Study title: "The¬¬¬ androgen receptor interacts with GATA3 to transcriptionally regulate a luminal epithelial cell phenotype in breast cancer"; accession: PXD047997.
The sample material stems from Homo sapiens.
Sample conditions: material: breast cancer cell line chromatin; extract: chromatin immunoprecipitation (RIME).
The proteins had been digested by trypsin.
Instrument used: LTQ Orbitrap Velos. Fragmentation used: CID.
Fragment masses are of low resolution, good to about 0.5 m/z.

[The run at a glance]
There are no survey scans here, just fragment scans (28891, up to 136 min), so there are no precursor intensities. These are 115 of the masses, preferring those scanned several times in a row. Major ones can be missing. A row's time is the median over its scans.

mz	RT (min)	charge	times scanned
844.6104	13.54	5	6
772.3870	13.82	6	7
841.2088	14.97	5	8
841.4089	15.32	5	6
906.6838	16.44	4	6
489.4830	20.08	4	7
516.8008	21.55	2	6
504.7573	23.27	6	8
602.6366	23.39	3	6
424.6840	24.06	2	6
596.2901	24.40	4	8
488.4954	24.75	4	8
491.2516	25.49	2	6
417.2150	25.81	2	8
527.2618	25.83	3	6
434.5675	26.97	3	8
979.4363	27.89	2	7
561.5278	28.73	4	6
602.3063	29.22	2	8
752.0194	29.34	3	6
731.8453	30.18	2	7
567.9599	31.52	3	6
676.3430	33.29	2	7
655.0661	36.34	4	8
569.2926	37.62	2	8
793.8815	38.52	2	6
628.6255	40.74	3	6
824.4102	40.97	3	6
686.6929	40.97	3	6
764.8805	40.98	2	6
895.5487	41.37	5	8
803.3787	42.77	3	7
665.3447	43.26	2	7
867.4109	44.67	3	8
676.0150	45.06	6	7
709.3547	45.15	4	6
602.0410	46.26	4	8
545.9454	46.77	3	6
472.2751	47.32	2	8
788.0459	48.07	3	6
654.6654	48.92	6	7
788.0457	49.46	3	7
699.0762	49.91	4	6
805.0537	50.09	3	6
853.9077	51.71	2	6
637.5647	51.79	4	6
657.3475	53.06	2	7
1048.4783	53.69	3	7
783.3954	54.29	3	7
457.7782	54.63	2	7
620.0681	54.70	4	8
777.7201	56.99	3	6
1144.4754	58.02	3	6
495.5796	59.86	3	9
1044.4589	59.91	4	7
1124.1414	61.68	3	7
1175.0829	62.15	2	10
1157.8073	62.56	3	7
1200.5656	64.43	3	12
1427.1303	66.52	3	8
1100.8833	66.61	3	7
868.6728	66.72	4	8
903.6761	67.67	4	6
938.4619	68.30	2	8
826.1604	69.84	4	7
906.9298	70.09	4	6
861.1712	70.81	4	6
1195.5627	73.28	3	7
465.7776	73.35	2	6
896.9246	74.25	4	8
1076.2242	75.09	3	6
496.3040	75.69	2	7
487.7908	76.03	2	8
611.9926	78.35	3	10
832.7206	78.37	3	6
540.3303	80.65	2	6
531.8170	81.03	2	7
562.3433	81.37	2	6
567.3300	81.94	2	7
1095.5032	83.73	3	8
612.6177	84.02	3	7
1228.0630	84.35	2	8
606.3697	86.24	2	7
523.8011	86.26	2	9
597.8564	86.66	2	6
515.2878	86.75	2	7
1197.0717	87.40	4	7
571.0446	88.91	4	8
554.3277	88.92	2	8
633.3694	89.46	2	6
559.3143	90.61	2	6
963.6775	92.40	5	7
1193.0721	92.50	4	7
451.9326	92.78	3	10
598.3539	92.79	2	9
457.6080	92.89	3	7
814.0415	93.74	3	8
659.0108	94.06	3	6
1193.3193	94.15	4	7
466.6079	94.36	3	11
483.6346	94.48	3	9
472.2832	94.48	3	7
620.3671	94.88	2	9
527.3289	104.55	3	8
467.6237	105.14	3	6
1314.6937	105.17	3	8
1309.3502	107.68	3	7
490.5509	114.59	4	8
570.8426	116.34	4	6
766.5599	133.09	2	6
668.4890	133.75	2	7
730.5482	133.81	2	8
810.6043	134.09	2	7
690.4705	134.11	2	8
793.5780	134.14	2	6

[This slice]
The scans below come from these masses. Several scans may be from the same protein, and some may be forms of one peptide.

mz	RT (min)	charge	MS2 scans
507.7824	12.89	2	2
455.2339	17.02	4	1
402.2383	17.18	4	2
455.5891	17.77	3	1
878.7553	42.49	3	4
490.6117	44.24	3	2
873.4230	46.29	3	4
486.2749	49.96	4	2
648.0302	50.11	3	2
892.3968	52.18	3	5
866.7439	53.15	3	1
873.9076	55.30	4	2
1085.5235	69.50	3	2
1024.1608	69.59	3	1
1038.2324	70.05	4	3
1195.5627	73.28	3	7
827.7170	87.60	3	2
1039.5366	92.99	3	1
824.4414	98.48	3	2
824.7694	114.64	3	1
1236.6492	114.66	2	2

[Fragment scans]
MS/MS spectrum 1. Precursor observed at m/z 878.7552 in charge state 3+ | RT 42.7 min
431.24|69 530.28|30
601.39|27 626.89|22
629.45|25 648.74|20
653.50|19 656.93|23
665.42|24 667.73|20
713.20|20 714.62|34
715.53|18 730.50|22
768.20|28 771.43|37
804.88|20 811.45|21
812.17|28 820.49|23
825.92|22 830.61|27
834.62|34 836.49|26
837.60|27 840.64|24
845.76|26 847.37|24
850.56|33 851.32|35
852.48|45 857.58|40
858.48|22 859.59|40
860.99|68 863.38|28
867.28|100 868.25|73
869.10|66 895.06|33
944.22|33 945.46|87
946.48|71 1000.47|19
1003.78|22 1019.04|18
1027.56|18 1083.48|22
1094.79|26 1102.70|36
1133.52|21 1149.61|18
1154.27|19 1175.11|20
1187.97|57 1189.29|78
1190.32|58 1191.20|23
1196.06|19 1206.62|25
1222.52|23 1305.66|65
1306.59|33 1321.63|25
Proposed sequence: QKPM(+15.99)NVGLSETQN(+0.98)GGMSQEAVGNIK (good)
Annotated peaks: y9 at 945.46, y23 2+ at 1189.29, y4 at 431.24, y13 at 1305.66, b23 2+ at 1187.97, b7 at 771.43, b21 2+ at 1102.70, y13 isotope at 1306.59, y5 at 530.28, y15 2+ at 768.20, y6 at 601.39, b16 2+ at 845.76, b16-H2O 2+ or y24 3+ at 836.49, b12 2+ at 665.42, b10-NH3 at 1083.48, y7 at 730.50, y11 at 1133.52, y13 2+ at 653.50

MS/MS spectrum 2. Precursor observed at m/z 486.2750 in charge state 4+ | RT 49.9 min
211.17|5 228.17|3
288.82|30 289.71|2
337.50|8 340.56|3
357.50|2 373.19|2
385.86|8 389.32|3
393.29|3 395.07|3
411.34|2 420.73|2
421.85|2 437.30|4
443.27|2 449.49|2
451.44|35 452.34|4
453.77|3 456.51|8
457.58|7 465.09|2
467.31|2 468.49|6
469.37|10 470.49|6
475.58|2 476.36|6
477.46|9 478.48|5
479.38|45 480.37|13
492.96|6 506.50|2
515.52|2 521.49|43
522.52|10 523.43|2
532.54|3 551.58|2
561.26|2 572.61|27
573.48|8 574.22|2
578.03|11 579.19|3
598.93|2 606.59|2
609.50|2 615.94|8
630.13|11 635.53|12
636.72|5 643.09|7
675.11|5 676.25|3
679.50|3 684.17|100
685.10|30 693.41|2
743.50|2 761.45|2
Proposed sequence: ARPPGPPDLGAFRGPPLAR (firm)
Annotated peaks: y13 2+ at 684.17, b5 at 479.38, y10 2+ at 521.49, b9 2+ at 451.44, b6 2+ at 288.82, y17 3+ at 572.61, b5 isotope at 480.37, y12 2+ at 635.53, y11 2+ at 578.03, y11 3+ or b8-H2O 2+ at 385.86, y13 3+ or y4 at 456.51, y9 2+ at 492.96

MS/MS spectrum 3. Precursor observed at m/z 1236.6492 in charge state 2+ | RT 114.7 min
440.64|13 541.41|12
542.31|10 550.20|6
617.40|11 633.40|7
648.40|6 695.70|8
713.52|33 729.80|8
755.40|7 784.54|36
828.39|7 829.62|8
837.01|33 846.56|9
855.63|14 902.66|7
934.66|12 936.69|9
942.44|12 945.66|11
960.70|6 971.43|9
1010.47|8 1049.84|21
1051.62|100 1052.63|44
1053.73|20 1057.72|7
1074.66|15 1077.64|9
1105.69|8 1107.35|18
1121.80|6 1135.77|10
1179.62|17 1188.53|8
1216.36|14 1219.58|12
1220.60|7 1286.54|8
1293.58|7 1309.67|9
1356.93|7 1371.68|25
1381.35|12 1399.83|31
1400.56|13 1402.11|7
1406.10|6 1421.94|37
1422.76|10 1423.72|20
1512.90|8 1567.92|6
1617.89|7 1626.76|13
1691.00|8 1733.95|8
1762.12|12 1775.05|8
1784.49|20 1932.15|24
Proposed sequence: N(+0.98)FLPILFNLYGQPVAAGDTPAPR (fair)
Annotated peaks: y11 at 1051.62, y11 isotope at 1052.63, b12 at 1421.94, y8 at 784.54, y7 at 713.52, y14 at 1399.83, b18 at 1932.15, y12 at 1179.62, y9 at 855.63, y4 at 440.64, y16 at 1626.76, y5 at 541.41, b10-NH3 or y13-NH3 at 1219.58, b12 isotope at 1422.76, b7 at 846.56, y10-H2O at 936.69, y21 2+ at 1105.69, y15 at 1512.90, b7-NH3 at 829.62, b14 at 1617.89, b11 at 1293.58, b8 at 960.70

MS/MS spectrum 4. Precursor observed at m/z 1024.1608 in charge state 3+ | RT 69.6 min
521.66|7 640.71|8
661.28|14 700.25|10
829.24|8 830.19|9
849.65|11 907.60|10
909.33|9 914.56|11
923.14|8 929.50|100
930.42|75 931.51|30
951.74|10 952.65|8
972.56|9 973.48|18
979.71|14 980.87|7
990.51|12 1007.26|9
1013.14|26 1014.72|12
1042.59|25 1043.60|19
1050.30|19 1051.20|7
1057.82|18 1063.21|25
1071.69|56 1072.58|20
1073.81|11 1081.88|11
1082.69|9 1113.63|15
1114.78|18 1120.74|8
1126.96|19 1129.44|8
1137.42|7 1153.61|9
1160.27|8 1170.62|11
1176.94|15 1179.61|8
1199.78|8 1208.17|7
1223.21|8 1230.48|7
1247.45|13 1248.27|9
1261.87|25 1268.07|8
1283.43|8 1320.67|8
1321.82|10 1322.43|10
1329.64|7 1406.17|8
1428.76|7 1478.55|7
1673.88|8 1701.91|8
Proposed sequence: GKAEAESDALPDDTVIESEALPSDIAAEAR (tentative)
Annotated peaks: y9 at 929.50, y9 isotope at 930.42, b21 2+ at 1071.69, y10 at 1042.59, y10 isotope at 1043.60, y20 2+ at 1050.30, y11 at 1113.63, b19 2+ at 979.71, b10 at 972.56, y23 2+ at 1199.78, y13 at 1329.64, y10 2+ at 521.66

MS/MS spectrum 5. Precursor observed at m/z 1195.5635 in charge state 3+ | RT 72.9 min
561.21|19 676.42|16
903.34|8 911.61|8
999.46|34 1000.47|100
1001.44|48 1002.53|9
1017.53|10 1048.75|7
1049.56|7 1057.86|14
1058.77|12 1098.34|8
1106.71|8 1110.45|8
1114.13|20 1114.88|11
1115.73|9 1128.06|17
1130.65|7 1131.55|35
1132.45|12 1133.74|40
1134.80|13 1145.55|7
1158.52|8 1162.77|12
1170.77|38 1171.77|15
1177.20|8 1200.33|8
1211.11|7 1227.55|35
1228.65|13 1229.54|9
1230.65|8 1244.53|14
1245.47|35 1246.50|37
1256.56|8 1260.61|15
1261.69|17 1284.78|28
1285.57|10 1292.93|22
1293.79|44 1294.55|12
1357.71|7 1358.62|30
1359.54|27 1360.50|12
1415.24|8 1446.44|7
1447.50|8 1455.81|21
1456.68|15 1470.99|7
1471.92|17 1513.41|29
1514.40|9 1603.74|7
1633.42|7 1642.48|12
Proposed sequence: ADAQQNKFNKDQQSAFYEILNMPNLN(+0.98)EEQR (fair); alternatively ADAQQNKFNKDQQSAFYEILNMPN(+0.98)LNEEQR (speculative); alternatively ADAQQNKFNKDQQSAFYEILNMPNLNEEQ(+0.98)R (speculative)
The doubt is over which residue is modified.
Annotated peaks, assuming the first: y8 at 1000.47, y8 isotope at 1001.44, y28 3+ at 1133.74, b20 2+ at 1170.77, y9 at 1131.55, y10 at 1245.47, b21 2+ at 1227.55, b9-H2O at 999.46, y11 at 1358.62, y21 2+ at 1284.78, y11 isotope at 1359.54, b19 2+ at 1114.13, y4 at 561.21, y5 at 676.42, b11 at 1260.61, b18 2+ at 1057.86, y9 isotope at 1132.45, b9 at 1017.53, y23 2+ at 1415.24, y7 or b8 at 903.34, b16 2+ at 911.61, b10 at 1145.55, b25-H2O 2+ at 1446.44, b14 at 1603.74

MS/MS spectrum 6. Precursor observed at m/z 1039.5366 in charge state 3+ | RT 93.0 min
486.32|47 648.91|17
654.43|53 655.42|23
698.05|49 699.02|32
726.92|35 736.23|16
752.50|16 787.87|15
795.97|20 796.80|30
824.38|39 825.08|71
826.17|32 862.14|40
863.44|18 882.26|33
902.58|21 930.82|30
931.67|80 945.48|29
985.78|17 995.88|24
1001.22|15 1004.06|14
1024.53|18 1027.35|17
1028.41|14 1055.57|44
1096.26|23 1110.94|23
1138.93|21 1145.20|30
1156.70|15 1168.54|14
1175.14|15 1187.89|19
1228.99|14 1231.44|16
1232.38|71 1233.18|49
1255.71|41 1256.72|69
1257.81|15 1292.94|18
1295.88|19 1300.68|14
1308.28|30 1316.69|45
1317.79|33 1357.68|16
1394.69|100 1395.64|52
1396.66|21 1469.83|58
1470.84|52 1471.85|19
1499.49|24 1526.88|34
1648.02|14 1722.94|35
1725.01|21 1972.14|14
Proposed sequence: DLEWVERLDVTLGPVPEIGGSEAPAPQNK (good)
Annotated peaks: y14 at 1394.69, y19 2+ at 931.67, b23 2+ at 1232.38, b12 at 1469.83, y6 at 654.43, b12 isotope at 1470.84, y14 isotope at 1395.64, y14 2+ at 698.05, y4 at 486.32, y11 at 1055.57, b10 at 1255.71, b15 2+ at 862.14, y17 2+ at 824.38, b15 at 1722.94, b13 at 1526.88, y6 isotope at 655.42, y16 2+ at 795.97, b22-H2O 2+ at 1187.89, b8-NH3 at 1024.53, b9 at 1156.70, y28 3+ at 1001.22, y17 at 1648.02, y12 at 1168.54

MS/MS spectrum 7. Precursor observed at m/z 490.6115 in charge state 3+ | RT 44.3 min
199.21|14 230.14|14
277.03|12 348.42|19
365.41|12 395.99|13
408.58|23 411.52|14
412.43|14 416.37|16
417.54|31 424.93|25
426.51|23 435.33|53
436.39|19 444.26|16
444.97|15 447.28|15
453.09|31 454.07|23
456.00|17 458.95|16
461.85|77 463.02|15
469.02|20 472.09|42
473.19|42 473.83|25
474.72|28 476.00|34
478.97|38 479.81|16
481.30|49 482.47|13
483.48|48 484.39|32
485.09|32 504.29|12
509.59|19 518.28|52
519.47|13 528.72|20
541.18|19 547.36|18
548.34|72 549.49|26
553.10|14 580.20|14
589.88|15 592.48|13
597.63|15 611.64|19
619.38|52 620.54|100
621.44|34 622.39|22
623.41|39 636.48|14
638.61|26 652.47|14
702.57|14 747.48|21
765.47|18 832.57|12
Proposed sequence: GHKDAITQALFLR (firm)
Annotated peaks: b9 2+ at 461.85, y4 at 548.34, y3 at 435.33, b10 2+ at 518.28, y5 at 619.38, y8 2+ at 481.30, y4 isotope at 549.49, y11 2+ at 638.61, y7 2+ at 424.93, b8 2+ at 426.51, y6 at 747.48, y3 isotope at 436.39

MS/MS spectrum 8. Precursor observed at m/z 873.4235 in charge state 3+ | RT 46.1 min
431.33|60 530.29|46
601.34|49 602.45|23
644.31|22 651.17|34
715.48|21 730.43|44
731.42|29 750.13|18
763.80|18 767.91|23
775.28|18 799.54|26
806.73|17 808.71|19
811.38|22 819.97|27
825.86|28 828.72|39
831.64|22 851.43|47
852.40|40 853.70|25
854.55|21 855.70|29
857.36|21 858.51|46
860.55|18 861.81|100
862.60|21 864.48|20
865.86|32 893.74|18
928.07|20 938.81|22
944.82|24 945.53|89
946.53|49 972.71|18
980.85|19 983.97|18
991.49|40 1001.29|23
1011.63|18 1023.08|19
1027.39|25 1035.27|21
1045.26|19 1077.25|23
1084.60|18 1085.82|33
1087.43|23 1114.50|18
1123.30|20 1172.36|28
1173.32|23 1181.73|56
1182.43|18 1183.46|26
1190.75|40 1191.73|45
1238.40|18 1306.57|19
Against scan 1, this peptide measures about 16.00 Da lighter. Shared peaks include that scan's y4, y5, y6, y7, y9 and y15 2+. Shifted by that mass, divided by the ion's charge: that scan's y23 2+ to 1181.73.
Proposed sequence: QKPMNVGLSETQN(+0.98)GGMSQEAVGNIK (fair); alternatively QKPMN(+0.98)VGLSETQNGGMSQEAVGNIK (speculative)
The doubt is over which residue is modified.
Annotated peaks, assuming the first: y9 at 945.53, y4 at 431.33, y23 2+ at 1181.73, y9 isotope at 946.53, y6 at 601.34, b8-NH3 at 851.43, y5 at 530.29, y8 at 858.51, y7 at 730.43, y12 at 1190.75, y6 isotope at 602.45, y15 2+ at 767.91, b22 2+ at 1123.30, b20 2+ at 1045.26, b10 at 1084.60

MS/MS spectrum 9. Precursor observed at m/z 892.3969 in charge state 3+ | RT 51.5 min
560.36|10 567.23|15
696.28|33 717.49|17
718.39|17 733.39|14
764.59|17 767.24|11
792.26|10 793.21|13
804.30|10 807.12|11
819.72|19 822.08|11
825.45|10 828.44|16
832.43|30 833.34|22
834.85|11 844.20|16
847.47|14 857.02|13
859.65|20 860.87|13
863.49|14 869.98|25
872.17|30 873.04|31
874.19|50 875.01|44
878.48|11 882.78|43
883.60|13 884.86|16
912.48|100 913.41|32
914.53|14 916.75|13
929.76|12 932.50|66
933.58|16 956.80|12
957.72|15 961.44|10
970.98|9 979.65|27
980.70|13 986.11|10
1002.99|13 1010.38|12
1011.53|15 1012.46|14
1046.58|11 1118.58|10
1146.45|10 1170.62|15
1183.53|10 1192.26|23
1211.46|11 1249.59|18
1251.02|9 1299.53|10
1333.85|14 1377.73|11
Proposed sequence: FQGASNLTLSETQN(+0.98)GDVSEETM(+15.99)GSR (good)
Annotated peaks: y8 at 912.48, b9 at 932.50, b17 2+ at 882.78, y6 at 696.28, y8 isotope at 913.41, y16 2+ at 872.17, y18 2+ at 979.65, b12 at 1249.59, y14 2+ at 764.59, b9 isotope at 933.58, y5 at 567.23, y9 at 1011.53, b13 at 1377.73, y7 at 825.45, y11 at 1183.53, b24 2+ at 1251.02

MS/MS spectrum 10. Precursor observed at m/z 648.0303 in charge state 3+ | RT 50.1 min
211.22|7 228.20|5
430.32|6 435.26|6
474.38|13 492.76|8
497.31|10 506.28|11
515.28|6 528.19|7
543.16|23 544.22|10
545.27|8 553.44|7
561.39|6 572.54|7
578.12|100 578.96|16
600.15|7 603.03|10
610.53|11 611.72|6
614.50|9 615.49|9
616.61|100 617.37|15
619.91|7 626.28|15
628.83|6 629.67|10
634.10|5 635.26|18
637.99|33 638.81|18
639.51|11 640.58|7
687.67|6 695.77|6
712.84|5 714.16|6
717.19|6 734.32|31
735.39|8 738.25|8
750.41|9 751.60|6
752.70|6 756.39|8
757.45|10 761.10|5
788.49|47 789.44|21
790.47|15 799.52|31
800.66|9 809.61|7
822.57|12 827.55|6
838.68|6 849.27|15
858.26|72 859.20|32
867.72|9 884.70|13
The same neutral mass as scan 2, in a different charge state and at about the same time. Recurring here: scan 2's y9 2+, y11 2+ and y12 2+.
Proposed sequence: ARPPGPPDLGAFRGPPLAR (firm)
Annotated peaks: y11 2+ at 578.12, y17 2+ at 858.26, b8 at 788.49, b8 isotope at 789.44, y12 2+ at 635.26, b17 2+ or y17-H2O 2+ at 849.27, b18 2+ at 884.70, b11-H2O 2+ at 506.28, y6 at 610.53, y9 2+ at 492.76, y16 2+ at 809.61, y5 at 553.44, b11 2+ at 515.28, y15 2+ at 761.10

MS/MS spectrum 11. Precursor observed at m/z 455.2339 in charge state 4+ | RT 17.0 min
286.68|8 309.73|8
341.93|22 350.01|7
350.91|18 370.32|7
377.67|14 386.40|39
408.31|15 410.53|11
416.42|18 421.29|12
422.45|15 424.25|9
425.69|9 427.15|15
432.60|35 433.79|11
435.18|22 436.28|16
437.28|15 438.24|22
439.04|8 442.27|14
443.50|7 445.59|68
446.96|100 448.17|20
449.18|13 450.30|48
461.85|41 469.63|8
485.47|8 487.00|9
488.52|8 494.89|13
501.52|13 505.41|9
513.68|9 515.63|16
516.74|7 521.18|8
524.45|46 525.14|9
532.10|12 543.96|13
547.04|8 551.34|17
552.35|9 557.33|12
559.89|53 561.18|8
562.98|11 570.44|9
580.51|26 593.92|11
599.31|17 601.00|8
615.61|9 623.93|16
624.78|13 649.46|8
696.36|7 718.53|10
Proposed sequence: KLNESQAPKADNNFNK (good)
Annotated peaks: y12 3+ at 445.59, y10 2+ at 559.89, y9 2+ at 524.45, b7 2+ at 386.40, y11 2+ at 623.93, y3 at 408.31, b5 2+ at 286.68, y9 3+ at 350.01

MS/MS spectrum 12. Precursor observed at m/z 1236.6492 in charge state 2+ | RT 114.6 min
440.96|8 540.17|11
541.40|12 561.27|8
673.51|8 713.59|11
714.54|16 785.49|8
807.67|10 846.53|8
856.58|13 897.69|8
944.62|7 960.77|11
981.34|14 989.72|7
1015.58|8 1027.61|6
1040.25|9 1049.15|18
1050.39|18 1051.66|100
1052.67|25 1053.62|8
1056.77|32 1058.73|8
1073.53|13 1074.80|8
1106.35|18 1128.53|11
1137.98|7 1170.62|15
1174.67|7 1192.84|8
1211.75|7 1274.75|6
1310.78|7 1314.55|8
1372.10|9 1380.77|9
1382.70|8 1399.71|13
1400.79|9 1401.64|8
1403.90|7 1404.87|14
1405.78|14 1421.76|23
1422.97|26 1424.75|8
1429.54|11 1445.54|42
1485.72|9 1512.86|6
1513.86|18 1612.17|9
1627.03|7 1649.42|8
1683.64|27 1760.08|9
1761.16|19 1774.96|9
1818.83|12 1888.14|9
Proposed sequence: NFLPILFN(+0.98)LYGQPVAAGDTPAPR (speculative); alternatively N(+0.98)FLPILFNLYGQPVAAGDTPAPR (speculative)
The doubt is over which residue is modified.
Annotated peaks, assuming the first: y11 at 1051.66, b9-NH3 at 1056.77, y11 isotope at 1052.67, b12 at 1421.76, y21 2+ at 1106.35, b12-NH3 at 1404.87, b12-NH3 isotope at 1405.78, b9 at 1073.53, y14 at 1399.71, y5 at 541.40, y7 at 713.59, b8 at 960.77, y14 isotope at 1400.79, b16 at 1760.08, y18 at 1888.14, y17 at 1774.96, y14-NH3 at 1382.70, b12-H2O at 1403.90, y18 2+ at 944.62, y15 at 1512.86

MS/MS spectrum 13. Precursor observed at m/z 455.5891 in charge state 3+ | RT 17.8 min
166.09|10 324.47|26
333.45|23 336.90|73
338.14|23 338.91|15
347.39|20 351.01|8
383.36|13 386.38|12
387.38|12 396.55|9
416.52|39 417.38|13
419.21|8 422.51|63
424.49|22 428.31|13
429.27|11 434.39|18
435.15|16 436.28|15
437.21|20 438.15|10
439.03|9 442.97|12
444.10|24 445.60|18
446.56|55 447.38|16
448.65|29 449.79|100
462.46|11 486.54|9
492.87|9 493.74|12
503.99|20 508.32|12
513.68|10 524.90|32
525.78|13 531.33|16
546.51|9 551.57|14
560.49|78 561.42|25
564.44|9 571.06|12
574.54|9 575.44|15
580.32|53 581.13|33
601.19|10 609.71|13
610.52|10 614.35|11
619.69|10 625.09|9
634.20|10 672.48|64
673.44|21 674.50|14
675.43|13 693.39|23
Proposed sequence: HSKPGSVPLVSEK (firm)
Annotated peaks: precursor-H2O 3+ at 449.79, y6 2+ at 336.90, y6 at 672.48, b7 at 693.39, y6 isotope at 673.44, b7 2+ at 347.39, y5 at 575.44, y11 2+ at 571.06, y7 2+ at 386.38, y12 2+ at 614.35, y4 at 462.46

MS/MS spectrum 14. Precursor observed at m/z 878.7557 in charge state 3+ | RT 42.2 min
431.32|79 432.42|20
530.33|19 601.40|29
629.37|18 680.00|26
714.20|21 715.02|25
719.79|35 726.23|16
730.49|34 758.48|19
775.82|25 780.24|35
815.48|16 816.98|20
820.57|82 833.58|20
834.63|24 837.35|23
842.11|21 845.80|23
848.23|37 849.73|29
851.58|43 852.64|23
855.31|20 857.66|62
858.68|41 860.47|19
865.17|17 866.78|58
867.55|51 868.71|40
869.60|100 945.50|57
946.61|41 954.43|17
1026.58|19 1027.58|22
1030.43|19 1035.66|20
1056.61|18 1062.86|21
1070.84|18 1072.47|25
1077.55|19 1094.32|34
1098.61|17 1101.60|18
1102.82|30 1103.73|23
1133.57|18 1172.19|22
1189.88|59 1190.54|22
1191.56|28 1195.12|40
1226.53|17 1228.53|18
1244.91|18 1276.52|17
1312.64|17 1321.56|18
The same precursor as scan 1 and at about the same time. A modification may sit on another residue here, which would move the fragments between the two sites. Recurring here: scan 1's b21 2+, y4, y5, y6, y7 and y9.
Proposed sequence: QKPMNVGLSETQN(+0.98)GGM(+15.99)SQEAVGNIK (fair)
Annotated peaks: y4 at 431.32, y23 2+ at 1189.88, y9 at 945.50, y9 isotope at 946.61, y7 at 730.49, b21 2+ at 1102.82, y6 at 601.40, b13 2+ at 715.02, y15 2+ at 775.82, y4 isotope at 432.42, y5 at 530.33, a10 at 1056.61, b24 2+ or y24-H2O 2+ at 1244.91, y13 at 1321.56

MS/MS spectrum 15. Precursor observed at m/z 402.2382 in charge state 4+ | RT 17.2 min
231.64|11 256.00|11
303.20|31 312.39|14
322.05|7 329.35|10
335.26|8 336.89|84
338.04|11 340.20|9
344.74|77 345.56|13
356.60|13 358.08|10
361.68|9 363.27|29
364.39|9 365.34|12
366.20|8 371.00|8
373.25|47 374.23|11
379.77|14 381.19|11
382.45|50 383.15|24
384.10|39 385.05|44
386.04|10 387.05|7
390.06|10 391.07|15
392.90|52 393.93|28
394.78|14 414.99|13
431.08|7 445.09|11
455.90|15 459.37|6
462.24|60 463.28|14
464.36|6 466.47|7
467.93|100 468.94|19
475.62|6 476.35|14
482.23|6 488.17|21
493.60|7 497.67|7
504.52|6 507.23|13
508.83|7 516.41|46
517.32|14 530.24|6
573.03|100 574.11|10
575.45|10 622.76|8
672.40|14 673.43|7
Relative to scan 13, the neutral mass is about 241.18 Da heavier. The peaks in common include that scan's y4, y5, y6 and y6 2+. Shifted by that mass, divided by the ion's charge: that scan's b7 2+ to 467.93 (b9 2+ here).
Proposed sequence: IKHSKPGSVPLVSEK (firm)
Annotated peaks: b11 2+ at 573.03, b9 2+ at 467.93, y6 2+ at 336.89, b10 3+ at 344.74, y4 at 462.24, b11 3+ at 382.45, b10 2+ at 516.41, y3 at 363.27, y6 at 672.40, y4 isotope at 463.28, y5 at 575.45, y3 isotope at 364.39, b4 at 466.47

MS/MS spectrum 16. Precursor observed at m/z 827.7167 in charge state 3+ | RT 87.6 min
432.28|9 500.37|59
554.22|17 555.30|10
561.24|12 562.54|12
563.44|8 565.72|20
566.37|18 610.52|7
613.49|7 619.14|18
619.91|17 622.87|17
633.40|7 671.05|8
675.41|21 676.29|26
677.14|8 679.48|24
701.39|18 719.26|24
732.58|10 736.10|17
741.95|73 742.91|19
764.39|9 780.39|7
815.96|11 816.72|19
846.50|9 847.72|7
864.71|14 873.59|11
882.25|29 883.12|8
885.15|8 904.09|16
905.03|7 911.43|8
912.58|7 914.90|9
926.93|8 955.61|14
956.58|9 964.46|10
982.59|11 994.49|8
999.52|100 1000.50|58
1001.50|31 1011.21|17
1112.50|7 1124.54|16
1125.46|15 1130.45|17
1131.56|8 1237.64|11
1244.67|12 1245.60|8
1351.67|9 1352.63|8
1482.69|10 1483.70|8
Proposed sequence: EQQN(+0.98)AFYEILNMPNLNEEQR (tentative); alternatively EQQ(+0.98)NAFYEILNMPNLNEEQR (speculative); alternatively EQ(+0.98)QNAFYEILNMPNLNEEQR (speculative)
The doubt is over which residue is modified.
Annotated peaks, assuming the first: y8 at 999.52, b12 2+ at 741.95, y8 2+ at 500.37, y8 isotope at 1000.50, b7 or y14 2+ at 882.25, b11 2+ at 676.29, y11 2+ at 679.48, b6 at 719.26, y5 at 675.41, y9 2+ at 565.72, b10 2+ at 619.14, b8 at 1011.21, y9 at 1130.45, y12 2+ at 736.10, b5-H2O at 554.22, y10 2+ at 622.87, b15 2+ at 904.09, b9 at 1124.54, y15 2+ at 955.61, y10 at 1244.67, y4 at 561.24, b10 at 1237.64, b12 at 1482.69, b11 at 1351.67, y3 at 432.28, y9 isotope at 1131.56, y10 isotope at 1245.60, b12 isotope at 1483.70, b8-NH3 at 994.49, b11 isotope at 1352.63, b10-H2O 2+ at 610.52

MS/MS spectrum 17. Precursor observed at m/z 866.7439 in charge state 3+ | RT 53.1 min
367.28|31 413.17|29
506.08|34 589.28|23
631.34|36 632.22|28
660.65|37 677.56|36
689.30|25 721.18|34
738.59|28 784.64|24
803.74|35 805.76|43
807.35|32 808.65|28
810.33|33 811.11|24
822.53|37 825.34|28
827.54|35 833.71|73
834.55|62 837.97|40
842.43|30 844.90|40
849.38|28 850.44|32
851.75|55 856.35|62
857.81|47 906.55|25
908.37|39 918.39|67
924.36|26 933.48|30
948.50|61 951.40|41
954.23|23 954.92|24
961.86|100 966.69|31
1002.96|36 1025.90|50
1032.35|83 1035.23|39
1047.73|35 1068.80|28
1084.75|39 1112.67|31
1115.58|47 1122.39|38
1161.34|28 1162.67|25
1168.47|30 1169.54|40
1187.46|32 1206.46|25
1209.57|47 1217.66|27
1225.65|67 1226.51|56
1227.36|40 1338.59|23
Proposed sequence: NFSSVAASSGNTTLN(+0.98)GEDGVEQTAIK (fair)
Annotated peaks: y19 2+ at 961.86, y21 2+ at 1032.35, y18 2+ at 918.39, y24 2+ at 1169.54, b10 at 908.37, y14 2+ at 738.59, b25-H2O 2+ at 1217.66, b13-H2O at 1206.46, y6 at 689.30, b6-NH3 at 589.28

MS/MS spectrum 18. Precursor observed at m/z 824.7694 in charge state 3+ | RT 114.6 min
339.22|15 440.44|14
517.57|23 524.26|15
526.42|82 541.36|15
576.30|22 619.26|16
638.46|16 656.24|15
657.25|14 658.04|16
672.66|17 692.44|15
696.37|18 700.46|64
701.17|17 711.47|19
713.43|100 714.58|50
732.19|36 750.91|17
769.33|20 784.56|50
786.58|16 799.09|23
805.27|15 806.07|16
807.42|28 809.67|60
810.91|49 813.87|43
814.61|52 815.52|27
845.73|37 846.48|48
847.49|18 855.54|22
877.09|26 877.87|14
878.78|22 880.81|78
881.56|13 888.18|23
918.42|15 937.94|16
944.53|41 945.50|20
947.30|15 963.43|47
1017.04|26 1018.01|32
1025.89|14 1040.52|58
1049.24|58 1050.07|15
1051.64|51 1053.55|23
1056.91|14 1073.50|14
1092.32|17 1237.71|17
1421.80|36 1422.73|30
Proposed sequence: NFLPILFN(+0.98)LYGQPVAAGDTPAPR (tentative); alternatively N(+0.98)FLPILFNLYGQPVAAGDTPAPR (speculative); alternatively NFLPILFNLYGQ(+0.98)PVAAGDTPAPR (speculative)
The doubt is over which residue is modified.
Annotated peaks, assuming the first: y7 at 713.43, y11 2+ at 526.42, b16 2+ at 880.81, y14 2+ at 700.46, b14 2+ at 809.67, y16 2+ at 814.61, y11 at 1051.64, y8 at 784.56, y7 isotope at 714.58, y18 2+ at 944.53, b12 at 1421.80, b12 isotope at 1422.73, b19 2+ at 1017.04, y17 2+ at 888.18, y9 at 855.54, b12 2+ at 711.47, y7-NH3 at 696.37, b21-H2O 2+ at 1092.32, b11-H2O 2+ or y6-H2O at 638.46, y5 at 541.36, y4 at 440.44

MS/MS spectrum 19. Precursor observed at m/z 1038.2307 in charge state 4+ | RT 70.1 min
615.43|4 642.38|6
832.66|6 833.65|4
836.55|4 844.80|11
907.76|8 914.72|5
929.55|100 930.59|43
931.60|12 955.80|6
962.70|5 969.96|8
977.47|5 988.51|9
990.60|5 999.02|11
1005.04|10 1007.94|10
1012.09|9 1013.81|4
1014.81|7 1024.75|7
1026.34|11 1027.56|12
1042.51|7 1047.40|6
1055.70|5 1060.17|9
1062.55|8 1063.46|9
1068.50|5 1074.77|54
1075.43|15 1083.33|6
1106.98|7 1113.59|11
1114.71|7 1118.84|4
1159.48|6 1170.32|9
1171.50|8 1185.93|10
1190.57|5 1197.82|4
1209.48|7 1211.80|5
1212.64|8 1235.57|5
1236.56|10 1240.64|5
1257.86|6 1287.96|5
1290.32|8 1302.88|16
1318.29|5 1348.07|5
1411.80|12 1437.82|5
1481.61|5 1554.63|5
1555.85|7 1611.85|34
Proposed sequence: no reliable match

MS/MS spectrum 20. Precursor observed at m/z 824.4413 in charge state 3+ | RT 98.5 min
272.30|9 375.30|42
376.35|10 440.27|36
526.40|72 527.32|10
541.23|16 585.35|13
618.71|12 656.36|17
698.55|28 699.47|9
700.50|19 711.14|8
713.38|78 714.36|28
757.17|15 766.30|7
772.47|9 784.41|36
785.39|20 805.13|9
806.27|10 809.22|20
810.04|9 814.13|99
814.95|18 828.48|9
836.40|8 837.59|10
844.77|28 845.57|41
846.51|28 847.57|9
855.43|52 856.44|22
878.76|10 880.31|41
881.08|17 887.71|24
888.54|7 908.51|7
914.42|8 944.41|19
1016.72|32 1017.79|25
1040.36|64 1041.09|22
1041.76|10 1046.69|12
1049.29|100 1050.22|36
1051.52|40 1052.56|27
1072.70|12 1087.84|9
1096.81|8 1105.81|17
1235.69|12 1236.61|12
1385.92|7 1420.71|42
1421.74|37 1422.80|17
Proposed sequence: NFLPILFNLYGQPVAAGDTPAPR (firm)
Annotated peaks: y20 2+ at 1049.29, y16 2+ at 814.13, y7 at 713.38, y11 2+ at 526.40, y9 at 855.43, b12 at 1420.71, b3 at 375.30, b7 at 845.57, b16 2+ at 880.31, y11 at 1051.52, b12 isotope at 1421.74, y8 at 784.41, y4 at 440.27, b19 2+ at 1016.72, b15 2+ at 844.77, b7 isotope at 846.51, b6 at 698.55, y7 isotope at 714.36, y11 isotope at 1052.56, y17 2+ at 887.71, y9 isotope at 856.44, b14 2+ at 809.22, y8 isotope at 785.39, y18 2+ at 944.41, y14 2+ at 700.50, y6 at 656.36, y21 2+ at 1105.81, y5 at 541.23, y15 2+ at 757.17, b5 at 585.35, y13 at 1236.61, b10 at 1235.69, b9 at 1072.70, b3 isotope at 376.35, y16-H2O 2+ at 805.13, b7-NH3 at 828.48, y2 at 272.30, b6 isotope at 699.47, b12 2+ at 711.14, y21-H2O 2+ at 1096.81, b17 2+ at 908.51, y8-H2O at 766.30

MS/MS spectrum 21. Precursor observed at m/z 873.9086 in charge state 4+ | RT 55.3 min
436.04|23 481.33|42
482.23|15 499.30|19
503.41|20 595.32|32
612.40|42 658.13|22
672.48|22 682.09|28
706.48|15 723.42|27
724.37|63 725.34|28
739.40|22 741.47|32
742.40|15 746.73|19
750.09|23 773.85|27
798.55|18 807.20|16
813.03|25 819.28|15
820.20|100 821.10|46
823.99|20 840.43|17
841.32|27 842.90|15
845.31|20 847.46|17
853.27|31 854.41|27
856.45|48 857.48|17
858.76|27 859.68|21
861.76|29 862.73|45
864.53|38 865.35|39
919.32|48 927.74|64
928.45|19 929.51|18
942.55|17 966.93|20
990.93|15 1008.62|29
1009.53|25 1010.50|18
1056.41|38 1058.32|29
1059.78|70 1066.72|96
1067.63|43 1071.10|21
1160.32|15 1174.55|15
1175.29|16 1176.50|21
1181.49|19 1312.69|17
Proposed sequence: LN(+0.98)VFKNDQDTWDYTNPNLSGQGDPGSNPNKR (speculative); alternatively LNVFKN(+0.98)DQDTWDYTNPNLSGQGDPGSNPNKR (speculative); alternatively LNVFKNDQDTWDYTNPNLSGQGDPGSNPN(+0.98)KR (speculative); alternatively LNVFKNDQDTWDYTN(+0.98)PNLSGQGDPGSNPNKR (speculative)
The doubt is over which residue is modified.
Annotated peaks, assuming the first: y19 2+ at 1008.62, b11 2+ at 682.09, b12 2+ at 739.40, b10 at 1176.50, y23 3+ at 845.31, b15 2+ at 928.45, b8-H2O at 942.55, b23 2+ at 1312.69, y16 2+ at 819.28

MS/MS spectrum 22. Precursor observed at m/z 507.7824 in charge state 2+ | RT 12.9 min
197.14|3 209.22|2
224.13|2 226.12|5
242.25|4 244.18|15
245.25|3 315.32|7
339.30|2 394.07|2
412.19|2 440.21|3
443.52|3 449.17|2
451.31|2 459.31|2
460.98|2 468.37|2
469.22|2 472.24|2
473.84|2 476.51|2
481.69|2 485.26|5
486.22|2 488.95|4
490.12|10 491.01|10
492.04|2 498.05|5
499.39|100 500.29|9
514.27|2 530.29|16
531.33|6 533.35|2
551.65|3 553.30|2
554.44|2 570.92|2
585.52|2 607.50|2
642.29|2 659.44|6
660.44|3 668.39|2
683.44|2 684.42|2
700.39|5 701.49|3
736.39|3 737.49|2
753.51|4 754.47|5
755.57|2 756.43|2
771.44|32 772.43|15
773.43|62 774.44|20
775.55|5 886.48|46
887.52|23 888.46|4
Proposed sequence: KLNESQAPK (firm)
Annotated peaks: y7 at 773.43, y8 at 886.48, b7 at 771.44, y8 isotope at 887.52, y7 isotope at 774.44, y5 at 530.29, b7 isotope at 772.43, y2 at 244.18, y3 at 315.32, y6 at 659.44, y5 isotope at 531.33, b4 at 485.26, b7-NH3 at 754.47, b6 at 700.39, y2-H2O at 226.12, b7-H2O at 753.51, b2 at 242.25, y6 isotope at 660.44, b6 isotope at 701.49, b2-H2O at 224.13, b4 isotope at 486.22, b6-NH3 at 683.44, b7-NH3 isotope at 755.57

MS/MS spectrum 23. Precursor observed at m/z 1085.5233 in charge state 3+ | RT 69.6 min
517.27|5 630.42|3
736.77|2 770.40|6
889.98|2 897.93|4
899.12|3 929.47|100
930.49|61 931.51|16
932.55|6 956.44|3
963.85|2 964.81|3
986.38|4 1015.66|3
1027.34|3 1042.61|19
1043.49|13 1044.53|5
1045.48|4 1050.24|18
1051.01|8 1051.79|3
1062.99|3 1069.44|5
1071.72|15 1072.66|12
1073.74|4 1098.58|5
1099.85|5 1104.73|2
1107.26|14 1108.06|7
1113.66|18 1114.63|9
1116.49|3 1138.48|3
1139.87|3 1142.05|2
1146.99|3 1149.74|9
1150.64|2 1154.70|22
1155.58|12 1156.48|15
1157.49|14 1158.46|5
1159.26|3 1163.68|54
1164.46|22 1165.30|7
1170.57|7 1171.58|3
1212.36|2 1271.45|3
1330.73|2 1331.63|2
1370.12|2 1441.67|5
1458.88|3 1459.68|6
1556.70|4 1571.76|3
Proposed sequence: SPGKAEAESDALPDDTVIESEALPSDIAAEAR (good)
Annotated peaks: y9 at 929.47, y9 isotope at 930.49, b23 2+ at 1163.68, b23-H2O 2+ at 1154.70, y10 at 1042.61, y20 2+ at 1050.24, y11 at 1113.66, b21 2+ at 1071.72, b12 at 1156.48, b22 2+ at 1107.26, y11 isotope at 1114.63, b8 at 770.40, y5 at 517.27, y14-NH3 at 1441.67, y14 at 1458.88, y6 at 630.42, y15 at 1571.76, y22 2+ at 1142.05

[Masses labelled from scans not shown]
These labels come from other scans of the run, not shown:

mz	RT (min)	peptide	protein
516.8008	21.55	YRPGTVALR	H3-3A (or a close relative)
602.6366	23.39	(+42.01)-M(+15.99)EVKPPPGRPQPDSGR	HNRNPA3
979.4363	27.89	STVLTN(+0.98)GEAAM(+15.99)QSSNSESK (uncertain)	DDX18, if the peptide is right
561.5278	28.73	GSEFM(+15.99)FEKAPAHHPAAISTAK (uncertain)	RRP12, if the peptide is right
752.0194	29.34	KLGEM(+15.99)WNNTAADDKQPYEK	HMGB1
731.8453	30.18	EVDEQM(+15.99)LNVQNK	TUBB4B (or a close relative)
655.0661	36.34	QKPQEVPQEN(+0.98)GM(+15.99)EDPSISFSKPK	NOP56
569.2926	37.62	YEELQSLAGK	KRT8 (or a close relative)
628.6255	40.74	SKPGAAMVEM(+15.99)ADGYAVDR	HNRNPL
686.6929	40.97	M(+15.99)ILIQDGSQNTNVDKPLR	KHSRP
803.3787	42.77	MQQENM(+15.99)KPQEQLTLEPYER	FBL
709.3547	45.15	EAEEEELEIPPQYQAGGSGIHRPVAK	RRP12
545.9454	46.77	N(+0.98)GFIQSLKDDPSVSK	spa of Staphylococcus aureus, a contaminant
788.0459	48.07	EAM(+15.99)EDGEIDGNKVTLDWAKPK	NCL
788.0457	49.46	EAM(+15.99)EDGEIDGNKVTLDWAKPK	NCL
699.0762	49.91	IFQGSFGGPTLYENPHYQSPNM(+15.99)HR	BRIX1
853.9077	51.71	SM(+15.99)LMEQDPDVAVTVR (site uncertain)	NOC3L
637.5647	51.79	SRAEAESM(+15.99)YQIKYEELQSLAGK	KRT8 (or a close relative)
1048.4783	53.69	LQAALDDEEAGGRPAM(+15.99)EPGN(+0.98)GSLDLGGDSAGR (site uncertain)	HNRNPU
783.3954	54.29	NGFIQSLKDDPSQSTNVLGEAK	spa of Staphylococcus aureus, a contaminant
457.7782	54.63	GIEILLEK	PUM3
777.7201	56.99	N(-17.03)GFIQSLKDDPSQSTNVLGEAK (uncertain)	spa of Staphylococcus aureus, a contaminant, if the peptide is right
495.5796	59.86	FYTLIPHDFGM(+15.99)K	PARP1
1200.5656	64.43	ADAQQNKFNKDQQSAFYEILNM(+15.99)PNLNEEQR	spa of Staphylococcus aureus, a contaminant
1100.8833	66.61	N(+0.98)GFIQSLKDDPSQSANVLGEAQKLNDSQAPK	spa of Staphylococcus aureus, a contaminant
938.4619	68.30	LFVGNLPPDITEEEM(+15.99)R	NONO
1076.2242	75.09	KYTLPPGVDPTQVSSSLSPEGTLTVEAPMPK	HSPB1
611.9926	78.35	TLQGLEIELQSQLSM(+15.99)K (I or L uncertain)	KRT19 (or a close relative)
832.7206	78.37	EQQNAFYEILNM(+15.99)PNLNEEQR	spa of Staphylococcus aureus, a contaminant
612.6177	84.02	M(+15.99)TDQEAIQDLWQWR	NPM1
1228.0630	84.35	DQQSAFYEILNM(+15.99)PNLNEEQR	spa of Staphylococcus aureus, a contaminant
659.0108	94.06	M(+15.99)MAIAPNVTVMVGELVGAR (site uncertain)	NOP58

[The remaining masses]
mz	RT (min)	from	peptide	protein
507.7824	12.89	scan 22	KLNESQAPK	spa of Staphylococcus aureus, a contaminant
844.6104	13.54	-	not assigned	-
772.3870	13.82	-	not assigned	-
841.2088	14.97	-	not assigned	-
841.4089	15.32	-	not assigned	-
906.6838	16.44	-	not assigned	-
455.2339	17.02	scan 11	KLNESQAPKADNNFNK	spa of Staphylococcus aureus, a contaminant
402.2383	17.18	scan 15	IKHSKPGSVPLVSEK	DCAF13
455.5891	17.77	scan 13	HSKPGSVPLVSEK	DCAF13
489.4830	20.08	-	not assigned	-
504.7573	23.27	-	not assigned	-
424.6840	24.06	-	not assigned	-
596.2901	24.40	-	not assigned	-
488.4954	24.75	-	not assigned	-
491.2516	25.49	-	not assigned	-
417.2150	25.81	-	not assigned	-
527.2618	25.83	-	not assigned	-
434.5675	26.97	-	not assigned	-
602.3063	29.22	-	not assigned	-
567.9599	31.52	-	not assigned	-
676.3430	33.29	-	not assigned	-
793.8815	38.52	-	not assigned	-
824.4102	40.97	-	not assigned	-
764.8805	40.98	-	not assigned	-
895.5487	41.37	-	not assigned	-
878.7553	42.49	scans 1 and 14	QKPM(+15.99)NVGLSETQN(+0.98)GGMSQEAVGNIK	DDX18
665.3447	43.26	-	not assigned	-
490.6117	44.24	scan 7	GHKDAITQALFLR	WDR3
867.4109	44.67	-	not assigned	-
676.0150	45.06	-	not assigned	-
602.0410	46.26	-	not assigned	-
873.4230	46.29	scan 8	QKPMNVGLSETQN(+0.98)GGMSQEAVGNIK (uncertain)	DDX18, if the peptide is right
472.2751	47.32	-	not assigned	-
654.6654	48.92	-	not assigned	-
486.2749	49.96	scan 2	ARPPGPPDLGAFRGPPLAR	ERF
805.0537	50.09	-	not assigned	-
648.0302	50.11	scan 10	ARPPGPPDLGAFRGPPLAR	ERF
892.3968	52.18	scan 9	FQGASNLTLSETQN(+0.98)GDVSEETM(+15.99)GSR	DDX18
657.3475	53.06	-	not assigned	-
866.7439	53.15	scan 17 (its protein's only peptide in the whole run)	NFSSVAASSGNTTLN(+0.98)GEDGVEQTAIK (uncertain)	ZMIZ1, if the peptide is right (rests on one peptide)
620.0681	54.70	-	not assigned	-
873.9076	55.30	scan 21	LN(+0.98)VFKNDQDTWDYTNPNLSGQGDPGSNPNKR (only a guess)	HNRNPL, if the peptide is right
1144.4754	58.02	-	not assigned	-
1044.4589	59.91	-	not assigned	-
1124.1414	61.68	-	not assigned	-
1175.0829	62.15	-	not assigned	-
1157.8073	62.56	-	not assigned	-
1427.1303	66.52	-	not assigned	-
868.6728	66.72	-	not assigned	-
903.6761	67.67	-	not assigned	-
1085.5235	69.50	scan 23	SPGKAEAESDALPDDTVIESEALPSDIAAEAR	DDX24
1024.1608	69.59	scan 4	GKAEAESDALPDDTVIESEALPSDIAAEAR (uncertain)	DDX24, if the peptide is right
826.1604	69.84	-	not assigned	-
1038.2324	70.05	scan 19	not assigned	-
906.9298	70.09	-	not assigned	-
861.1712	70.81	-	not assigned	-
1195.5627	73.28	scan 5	ADAQQNKFNKDQQSAFYEILNMPNLN(+0.98)EEQR (site uncertain)	spa of Staphylococcus aureus, a contaminant
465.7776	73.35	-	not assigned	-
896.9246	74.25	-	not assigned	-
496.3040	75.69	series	probably a PEG-type polymer or detergent, one of a series with steps of C2H4O	-
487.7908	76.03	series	probably a PEG-type polymer or detergent, one of a series with steps of C2H4O	-
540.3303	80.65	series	probably a PEG-type polymer or detergent, one of a series with steps of C2H4O	-
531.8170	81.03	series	probably a PEG-type polymer or detergent, one of a series with steps of C2H4O	-
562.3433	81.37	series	probably a PEG-type polymer or detergent, one of a series with steps of C2H4O	-
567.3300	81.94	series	probably a PEG-type polymer or detergent, one of a series with steps of C2H4O	-
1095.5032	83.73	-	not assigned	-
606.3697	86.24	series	probably a PEG-type polymer or detergent, one of a series with steps of C2H4O	-
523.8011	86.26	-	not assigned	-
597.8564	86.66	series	probably a PEG-type polymer or detergent, one of a series with steps of C2H4O	-
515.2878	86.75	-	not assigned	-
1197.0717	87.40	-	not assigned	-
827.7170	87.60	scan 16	EQQN(+0.98)AFYEILNMPNLNEEQR (site uncertain)	spa of Staphylococcus aureus, a contaminant
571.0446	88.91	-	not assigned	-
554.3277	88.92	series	probably a PEG-type polymer or detergent, one of a series with steps of C2H4O	-
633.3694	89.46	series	probably a PEG-type polymer or detergent, one of a series with steps of C2H4O	-
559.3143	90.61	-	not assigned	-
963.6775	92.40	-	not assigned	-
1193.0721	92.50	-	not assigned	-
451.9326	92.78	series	probably a PEG-type polymer or detergent, one of a series with steps of C2H4O	-
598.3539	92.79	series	probably a PEG-type polymer or detergent, one of a series with steps of C2H4O	-
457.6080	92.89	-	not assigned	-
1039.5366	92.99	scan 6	DLEWVERLDVTLGPVPEIGGSEAPAPQNK	EBNA1BP2
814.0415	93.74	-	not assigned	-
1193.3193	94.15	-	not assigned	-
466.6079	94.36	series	probably a PEG-type polymer or detergent, one of a series with steps of C2H4O	-
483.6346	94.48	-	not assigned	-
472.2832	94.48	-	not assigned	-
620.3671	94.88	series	probably a PEG-type polymer or detergent, one of a series with steps of C2H4O	-
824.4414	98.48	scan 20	NFLPILFNLYGQPVAAGDTPAPR	RRP12
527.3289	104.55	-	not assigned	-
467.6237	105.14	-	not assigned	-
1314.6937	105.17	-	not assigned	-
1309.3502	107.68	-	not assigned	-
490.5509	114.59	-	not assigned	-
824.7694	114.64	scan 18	NFLPILFN(+0.98)LYGQPVAAGDTPAPR (site uncertain)	RRP12
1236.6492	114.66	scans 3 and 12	N(+0.98)FLPILFNLYGQPVAAGDTPAPR (uncertain)	RRP12, if the peptide is right
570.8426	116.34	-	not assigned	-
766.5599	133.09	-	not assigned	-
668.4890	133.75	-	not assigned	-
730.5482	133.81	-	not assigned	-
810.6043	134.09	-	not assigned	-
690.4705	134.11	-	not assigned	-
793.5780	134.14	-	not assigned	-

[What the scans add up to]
- Scans 1 and 9: 2 peptides of ATP-dependent RNA helicase DDX18 (DDX18, Q9NVP1). These scans cover residues 27-51 and 58-82 of its 670 residues. Scans 8 and 14 may belong here too.
- Scans 5, 11, 16 and 22: 4 peptides of Immunoglobulin G-binding protein A (spa, P38507, Staphylococcus aureus), a common contaminant. These scans cover residues 93-122 and 145-180 of its 508 residues.
- Scans 13 and 15: 2 peptides of DDB1- and CUL4-associated factor 13 (DCAF13, Q9NV06). These scans cover residues 422-436 of its 445 residues.